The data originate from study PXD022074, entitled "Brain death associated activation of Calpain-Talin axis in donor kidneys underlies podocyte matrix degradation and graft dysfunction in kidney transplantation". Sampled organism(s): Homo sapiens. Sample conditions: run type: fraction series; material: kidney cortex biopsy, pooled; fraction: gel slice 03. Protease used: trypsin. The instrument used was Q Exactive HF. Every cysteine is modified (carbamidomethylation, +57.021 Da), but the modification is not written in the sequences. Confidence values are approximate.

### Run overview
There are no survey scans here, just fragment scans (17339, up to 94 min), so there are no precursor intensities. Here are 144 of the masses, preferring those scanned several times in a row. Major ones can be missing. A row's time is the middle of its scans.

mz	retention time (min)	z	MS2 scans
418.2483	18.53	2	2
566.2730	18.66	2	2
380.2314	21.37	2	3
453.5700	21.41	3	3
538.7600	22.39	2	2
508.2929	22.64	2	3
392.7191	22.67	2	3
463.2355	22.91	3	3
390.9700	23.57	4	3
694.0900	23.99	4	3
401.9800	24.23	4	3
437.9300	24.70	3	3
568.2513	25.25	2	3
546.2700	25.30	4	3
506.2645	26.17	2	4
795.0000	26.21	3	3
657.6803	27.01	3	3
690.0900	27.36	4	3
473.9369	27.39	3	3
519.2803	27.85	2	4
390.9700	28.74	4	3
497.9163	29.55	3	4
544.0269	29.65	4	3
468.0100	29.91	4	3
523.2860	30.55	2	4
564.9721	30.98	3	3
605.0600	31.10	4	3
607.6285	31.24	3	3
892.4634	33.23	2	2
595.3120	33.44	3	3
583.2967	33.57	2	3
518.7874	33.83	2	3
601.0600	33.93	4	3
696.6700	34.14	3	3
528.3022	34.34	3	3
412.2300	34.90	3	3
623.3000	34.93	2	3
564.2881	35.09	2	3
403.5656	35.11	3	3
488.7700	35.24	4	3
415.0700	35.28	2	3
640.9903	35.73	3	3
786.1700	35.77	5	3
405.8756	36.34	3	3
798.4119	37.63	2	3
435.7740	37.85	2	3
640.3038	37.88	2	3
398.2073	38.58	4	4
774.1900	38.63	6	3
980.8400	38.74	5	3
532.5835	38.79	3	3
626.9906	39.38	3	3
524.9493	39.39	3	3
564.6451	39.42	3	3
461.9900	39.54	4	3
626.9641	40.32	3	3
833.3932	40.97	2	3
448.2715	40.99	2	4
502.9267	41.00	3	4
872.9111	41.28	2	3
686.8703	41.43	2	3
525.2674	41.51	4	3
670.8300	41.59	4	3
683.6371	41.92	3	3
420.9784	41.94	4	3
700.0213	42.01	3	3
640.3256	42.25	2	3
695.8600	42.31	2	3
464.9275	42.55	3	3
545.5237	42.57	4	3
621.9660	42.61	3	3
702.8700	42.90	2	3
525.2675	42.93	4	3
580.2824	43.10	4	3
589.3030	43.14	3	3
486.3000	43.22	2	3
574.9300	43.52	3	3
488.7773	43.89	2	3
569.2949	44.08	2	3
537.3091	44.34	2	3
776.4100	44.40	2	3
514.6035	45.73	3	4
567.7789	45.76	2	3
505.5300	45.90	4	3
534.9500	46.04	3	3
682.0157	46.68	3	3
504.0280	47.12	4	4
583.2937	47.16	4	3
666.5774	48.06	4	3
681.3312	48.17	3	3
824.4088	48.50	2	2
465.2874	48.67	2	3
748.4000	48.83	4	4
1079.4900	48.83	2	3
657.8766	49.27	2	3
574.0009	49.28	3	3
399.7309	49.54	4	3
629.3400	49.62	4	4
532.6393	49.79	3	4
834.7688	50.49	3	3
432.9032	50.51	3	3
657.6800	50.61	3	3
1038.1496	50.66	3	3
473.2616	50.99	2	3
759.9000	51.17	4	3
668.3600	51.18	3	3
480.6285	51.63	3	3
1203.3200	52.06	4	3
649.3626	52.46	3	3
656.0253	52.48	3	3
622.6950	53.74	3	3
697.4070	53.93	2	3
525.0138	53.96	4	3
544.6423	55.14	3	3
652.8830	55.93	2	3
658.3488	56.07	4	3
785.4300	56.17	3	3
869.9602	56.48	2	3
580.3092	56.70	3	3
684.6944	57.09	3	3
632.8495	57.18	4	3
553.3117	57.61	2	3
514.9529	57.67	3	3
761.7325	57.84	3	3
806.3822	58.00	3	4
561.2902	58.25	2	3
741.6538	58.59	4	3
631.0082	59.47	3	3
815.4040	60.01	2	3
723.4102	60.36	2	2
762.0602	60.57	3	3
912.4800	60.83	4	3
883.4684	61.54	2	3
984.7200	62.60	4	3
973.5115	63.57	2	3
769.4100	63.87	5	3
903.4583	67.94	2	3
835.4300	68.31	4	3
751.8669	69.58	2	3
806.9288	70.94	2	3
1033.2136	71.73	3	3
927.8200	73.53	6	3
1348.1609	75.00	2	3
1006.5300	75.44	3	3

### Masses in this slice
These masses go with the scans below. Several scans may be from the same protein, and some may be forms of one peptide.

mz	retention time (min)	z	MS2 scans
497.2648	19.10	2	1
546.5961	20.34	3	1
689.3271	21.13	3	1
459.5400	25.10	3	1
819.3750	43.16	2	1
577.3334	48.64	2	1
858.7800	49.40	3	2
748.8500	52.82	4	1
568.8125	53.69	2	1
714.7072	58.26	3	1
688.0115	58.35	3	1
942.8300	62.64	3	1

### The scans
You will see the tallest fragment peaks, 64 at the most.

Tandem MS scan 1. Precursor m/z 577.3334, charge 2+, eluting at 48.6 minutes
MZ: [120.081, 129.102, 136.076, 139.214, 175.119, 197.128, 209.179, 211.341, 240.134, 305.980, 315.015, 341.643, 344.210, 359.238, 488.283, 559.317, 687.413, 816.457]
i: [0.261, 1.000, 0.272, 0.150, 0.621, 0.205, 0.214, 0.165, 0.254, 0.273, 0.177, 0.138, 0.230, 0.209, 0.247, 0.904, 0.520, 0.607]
Fragment assignments: 175.119 y1 | 197.128 a2 | 344.210 y6^2 | 359.238 y3 | 488.283 y4 | 559.317 y5 | 687.413 y6 | 816.457 y7
Candidates, best first:
1. (pyro)-QLIEKAEALR [0.99]
Protein: Epiplakin (EPPK1, P58107)

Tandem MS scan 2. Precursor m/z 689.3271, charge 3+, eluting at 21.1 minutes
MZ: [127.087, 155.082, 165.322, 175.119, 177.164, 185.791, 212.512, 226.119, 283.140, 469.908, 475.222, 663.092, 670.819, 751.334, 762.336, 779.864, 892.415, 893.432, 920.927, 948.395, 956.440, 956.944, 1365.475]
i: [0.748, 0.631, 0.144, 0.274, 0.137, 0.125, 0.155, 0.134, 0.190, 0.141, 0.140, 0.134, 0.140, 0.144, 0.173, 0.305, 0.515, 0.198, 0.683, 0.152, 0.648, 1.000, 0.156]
Fragment assignments: 127.087 a2 | 155.082 b2 | 175.119 y1 | 226.119 b3 | 283.140 b4 | 475.222 y4 | 762.336 y7 | 779.864 y15^2 | 892.415 y17^2 | 920.927 y18^2 | 948.395 y9 | 956.440 y19^2 | 956.944 y19^2 iso1
Candidates, best first:
1. GPAGPQGPRGDKGETGEQGDR [0.90]
Protein: Collagen alpha-1(I) chain (COL1A1, P02452)

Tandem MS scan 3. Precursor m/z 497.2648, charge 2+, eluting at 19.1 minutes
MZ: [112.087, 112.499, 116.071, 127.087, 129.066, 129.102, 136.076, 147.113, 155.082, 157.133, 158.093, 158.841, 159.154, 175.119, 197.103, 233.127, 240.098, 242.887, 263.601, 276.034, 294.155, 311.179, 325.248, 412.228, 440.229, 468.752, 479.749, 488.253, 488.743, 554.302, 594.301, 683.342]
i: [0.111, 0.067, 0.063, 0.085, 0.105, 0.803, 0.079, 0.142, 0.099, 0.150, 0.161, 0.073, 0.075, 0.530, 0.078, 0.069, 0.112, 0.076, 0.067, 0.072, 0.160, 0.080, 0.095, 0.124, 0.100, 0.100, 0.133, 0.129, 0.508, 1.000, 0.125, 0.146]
Fragment assignments: 112.087 imm(R-NH3) | 127.087 a2 | 129.066 int. AG | 155.082 b2 | 158.093 y1-NH3 | 175.119 y1 | 294.155 b3-NH3 | 311.179 b3 | 412.228 a4 | 440.229 b4 | 468.752 y9^2 | 488.253 parent-H2O^2 | 488.743 parent-NH3^2 | 554.302 y6 | 594.301 b6 | 683.342 y7
Candidates, best first:
1. GPREPGPAGR [0.99]
Protein: Epiplakin (EPPK1, P58107)

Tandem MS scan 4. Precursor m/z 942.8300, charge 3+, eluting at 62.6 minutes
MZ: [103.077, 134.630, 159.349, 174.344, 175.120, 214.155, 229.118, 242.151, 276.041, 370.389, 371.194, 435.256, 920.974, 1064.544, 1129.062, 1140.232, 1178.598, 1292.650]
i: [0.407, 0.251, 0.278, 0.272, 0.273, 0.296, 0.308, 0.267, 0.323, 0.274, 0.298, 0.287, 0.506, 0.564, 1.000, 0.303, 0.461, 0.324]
Fragment assignments: 175.120 y1 | 214.155 a2 | 229.118 int. EV | 242.151 b2 | 371.194 b3 | 920.974 y16^2 | 1064.544 y19^2 | 1129.062 y20^2 | 1178.598 y21^2 | 1292.650 y23^2
Candidates, best first:
1. QLEVVESSIPSVGLVEENEDRLIDR at M+1 [0.90]
Protein: Nesprin-1 (SYNE1, Q8NF91)

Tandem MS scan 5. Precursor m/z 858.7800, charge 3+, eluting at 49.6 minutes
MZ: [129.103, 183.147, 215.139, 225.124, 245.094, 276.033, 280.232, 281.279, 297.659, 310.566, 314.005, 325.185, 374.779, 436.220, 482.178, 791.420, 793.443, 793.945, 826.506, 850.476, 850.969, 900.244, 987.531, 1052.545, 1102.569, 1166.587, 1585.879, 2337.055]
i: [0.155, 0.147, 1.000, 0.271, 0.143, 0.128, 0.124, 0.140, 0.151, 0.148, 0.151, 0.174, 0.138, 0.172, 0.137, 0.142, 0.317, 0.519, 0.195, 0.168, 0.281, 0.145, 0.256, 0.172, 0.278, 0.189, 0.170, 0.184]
Fragment assignments: 129.103 y1-H2O | 215.139 a2 | 225.124 b2-H2O | 793.443 y13^2 | 793.945 y13^2 iso1 | 826.506 y7 | 850.969 y14^2 | 987.531 y16^2 | 1102.569 y18^2 | 1166.587 y20^2 | 1585.879 y13
Candidates, best first:
1. ELGATECIN(deam)PQDYKKPIQEVLK [0.45]
2. ELGATECINPQ(deam)DYKKPIQEVLK [0.30]
3. something unlisted [0.25]
Positional isomers that this scan does not fully resolve.
Protein: All-trans-retinol dehydrogenase [NAD(+)] ADH1B (ADH1B, P00325) (or a close relative), if the peptide is right

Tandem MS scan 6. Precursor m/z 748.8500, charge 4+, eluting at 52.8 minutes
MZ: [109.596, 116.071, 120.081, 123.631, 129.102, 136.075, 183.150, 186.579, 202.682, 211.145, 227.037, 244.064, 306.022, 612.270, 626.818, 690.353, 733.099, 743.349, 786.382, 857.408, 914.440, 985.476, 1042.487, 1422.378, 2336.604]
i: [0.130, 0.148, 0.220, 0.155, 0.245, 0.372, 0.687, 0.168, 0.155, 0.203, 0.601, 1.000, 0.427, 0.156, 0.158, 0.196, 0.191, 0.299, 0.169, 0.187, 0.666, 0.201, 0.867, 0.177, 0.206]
Fragment assignments: nothing assigned
Candidates, best first: no reliable match

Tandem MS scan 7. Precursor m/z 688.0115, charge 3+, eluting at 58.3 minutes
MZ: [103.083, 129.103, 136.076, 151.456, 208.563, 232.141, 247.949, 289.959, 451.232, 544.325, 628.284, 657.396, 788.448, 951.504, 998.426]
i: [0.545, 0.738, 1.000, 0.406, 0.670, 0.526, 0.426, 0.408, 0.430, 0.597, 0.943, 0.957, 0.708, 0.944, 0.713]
Fragment assignments: 136.076 imm(Y) | 232.141 y2 | 544.325 y5 | 628.284 b5 | 657.396 y6 | 788.448 y7 | 951.504 y8 | 998.426 b9
Candidates, best first:
1. RCVPDPDTGLYMLQLAGR [0.90]
Protein: Epiplakin (EPPK1, P58107)

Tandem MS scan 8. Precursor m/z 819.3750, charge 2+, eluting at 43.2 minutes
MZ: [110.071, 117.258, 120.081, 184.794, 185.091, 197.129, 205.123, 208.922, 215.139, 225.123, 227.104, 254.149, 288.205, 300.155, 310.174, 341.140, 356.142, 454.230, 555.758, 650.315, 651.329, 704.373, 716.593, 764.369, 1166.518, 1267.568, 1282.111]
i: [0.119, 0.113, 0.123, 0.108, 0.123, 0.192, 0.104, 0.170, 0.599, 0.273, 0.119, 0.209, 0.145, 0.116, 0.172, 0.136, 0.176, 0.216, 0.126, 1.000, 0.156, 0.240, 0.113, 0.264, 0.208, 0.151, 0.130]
Fragment assignments: 215.139 a2 | 225.123 b2-H2O | 300.155 b3 | 310.174 y2 | 454.230 b5-H2O | 650.315 y5 | 764.369 y6 | 1166.518 y9 | 1267.568 y10
Candidates, best first:
1. ELGATECINPQDYK [0.90]
Protein: All-trans-retinol dehydrogenase [NAD(+)] ADH1B (ADH1B, P00325) (or a close relative)

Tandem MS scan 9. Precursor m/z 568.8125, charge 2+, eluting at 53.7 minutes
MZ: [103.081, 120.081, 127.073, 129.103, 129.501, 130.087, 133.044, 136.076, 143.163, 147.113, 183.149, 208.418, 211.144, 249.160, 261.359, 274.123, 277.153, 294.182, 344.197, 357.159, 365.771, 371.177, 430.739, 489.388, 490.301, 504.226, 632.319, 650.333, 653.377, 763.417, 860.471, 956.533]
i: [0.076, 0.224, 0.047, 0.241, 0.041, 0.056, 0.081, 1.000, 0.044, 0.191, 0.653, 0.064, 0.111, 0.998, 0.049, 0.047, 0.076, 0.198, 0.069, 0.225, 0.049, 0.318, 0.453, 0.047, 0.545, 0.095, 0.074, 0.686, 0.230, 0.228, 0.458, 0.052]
Fragment assignments: 120.081 imm(F) | 129.103 y1-H2O | 130.087 y1-NH3 | 133.044 imm(C(cam)) | 136.076 imm(Y) | 147.113 y1 | 183.149 int. IP-CO | 211.144 int. IP | 249.160 a2 | 274.123 int. IC | 277.153 b2 | 294.182 y2 | 344.197 int. PVF | 357.159 int. CPV | 371.177 int. PIC | 430.739 y7^2 | 490.301 y4 | 504.226 int. CPVF | 650.333 y5 | 763.417 y6 | 860.471 y7 | 956.533 y8-NH3
Candidates, best first:
1. YIPICPVFK [0.99]
Protein: Solute carrier family 23 member 1 (SLC23A1, Q9UHI7)

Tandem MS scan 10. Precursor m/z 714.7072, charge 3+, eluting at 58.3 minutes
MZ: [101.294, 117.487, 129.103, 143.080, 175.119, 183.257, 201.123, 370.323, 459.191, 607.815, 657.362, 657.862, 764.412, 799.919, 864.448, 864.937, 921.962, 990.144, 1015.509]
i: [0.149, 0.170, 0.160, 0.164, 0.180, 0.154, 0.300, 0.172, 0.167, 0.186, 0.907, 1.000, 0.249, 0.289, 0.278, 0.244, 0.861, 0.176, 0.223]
Fragment assignments: 175.119 y1 | 201.123 b2 | 657.362 y11^2 | 657.862 y11^2 iso1 | 764.412 y13^2 | 799.919 y14^2 | 864.448 y15^2 | 921.962 y16^2
Candidates, best first:
1. LSVDEAVDVGLVNEELRER [0.90]
Protein: Epiplakin (EPPK1, P58107)

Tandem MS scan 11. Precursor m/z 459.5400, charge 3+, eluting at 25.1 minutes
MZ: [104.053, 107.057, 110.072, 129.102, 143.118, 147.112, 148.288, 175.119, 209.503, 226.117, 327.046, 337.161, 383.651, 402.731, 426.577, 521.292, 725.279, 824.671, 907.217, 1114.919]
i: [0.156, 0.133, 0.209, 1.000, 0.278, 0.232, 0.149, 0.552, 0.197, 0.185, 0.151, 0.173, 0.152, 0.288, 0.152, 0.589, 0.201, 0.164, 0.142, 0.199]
Fragment assignments: nothing assigned
Candidates, best first: no peptide assigned

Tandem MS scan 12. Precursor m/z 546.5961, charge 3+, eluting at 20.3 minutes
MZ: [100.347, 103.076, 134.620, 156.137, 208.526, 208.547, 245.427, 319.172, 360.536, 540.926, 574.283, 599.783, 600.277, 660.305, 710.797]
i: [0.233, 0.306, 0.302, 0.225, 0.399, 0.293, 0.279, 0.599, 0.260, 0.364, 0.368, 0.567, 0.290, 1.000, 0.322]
Fragment assignments: 319.172 y3 | 540.926 parent-NH3^3 | 574.283 b12^2 | 599.783 y13^2 | 660.305 b14^2
Candidates, best first:
1. GPREPGPAGRGDGDSGR [0.60]
2. something unlisted [0.40]
Protein: Epiplakin (EPPK1, P58107), if the peptide is right

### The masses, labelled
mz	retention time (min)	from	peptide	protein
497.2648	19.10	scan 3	GPREPGPAGR	EPPK1
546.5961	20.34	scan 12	GPREPGPAGRGDGDSGR (uncertain)	EPPK1, if the peptide is right
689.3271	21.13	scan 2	GPAGPQGPRGDKGETGEQGDR	COL1A1
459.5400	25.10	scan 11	unlabelled	-
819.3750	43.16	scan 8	ELGATECINPQDYK	ADH1B (or a close relative)
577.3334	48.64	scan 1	(pyro)-QLIEKAEALR	EPPK1
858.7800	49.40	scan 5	ELGATECIN(deam)PQDYKKPIQEVLK (only a guess)	ADH1B (or a close relative), if the peptide is right
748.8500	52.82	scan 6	unlabelled	-
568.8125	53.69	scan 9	YIPICPVFK	SLC23A1
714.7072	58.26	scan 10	LSVDEAVDVGLVNEELRER	EPPK1
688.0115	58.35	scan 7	RCVPDPDTGLYMLQLAGR	EPPK1
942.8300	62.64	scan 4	QLEVVESSIPSVGLVEENEDRLIDR at M+1	SYNE1

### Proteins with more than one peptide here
- Scans 1, 3, 7 and 10: 4 peptides of Epiplakin (EPPK1, P58107). These scans cover residues 1949-1967, 1996-2005, 2403-2420 and 2594-2603 of its 5088 residues. Scan 12 may belong here too.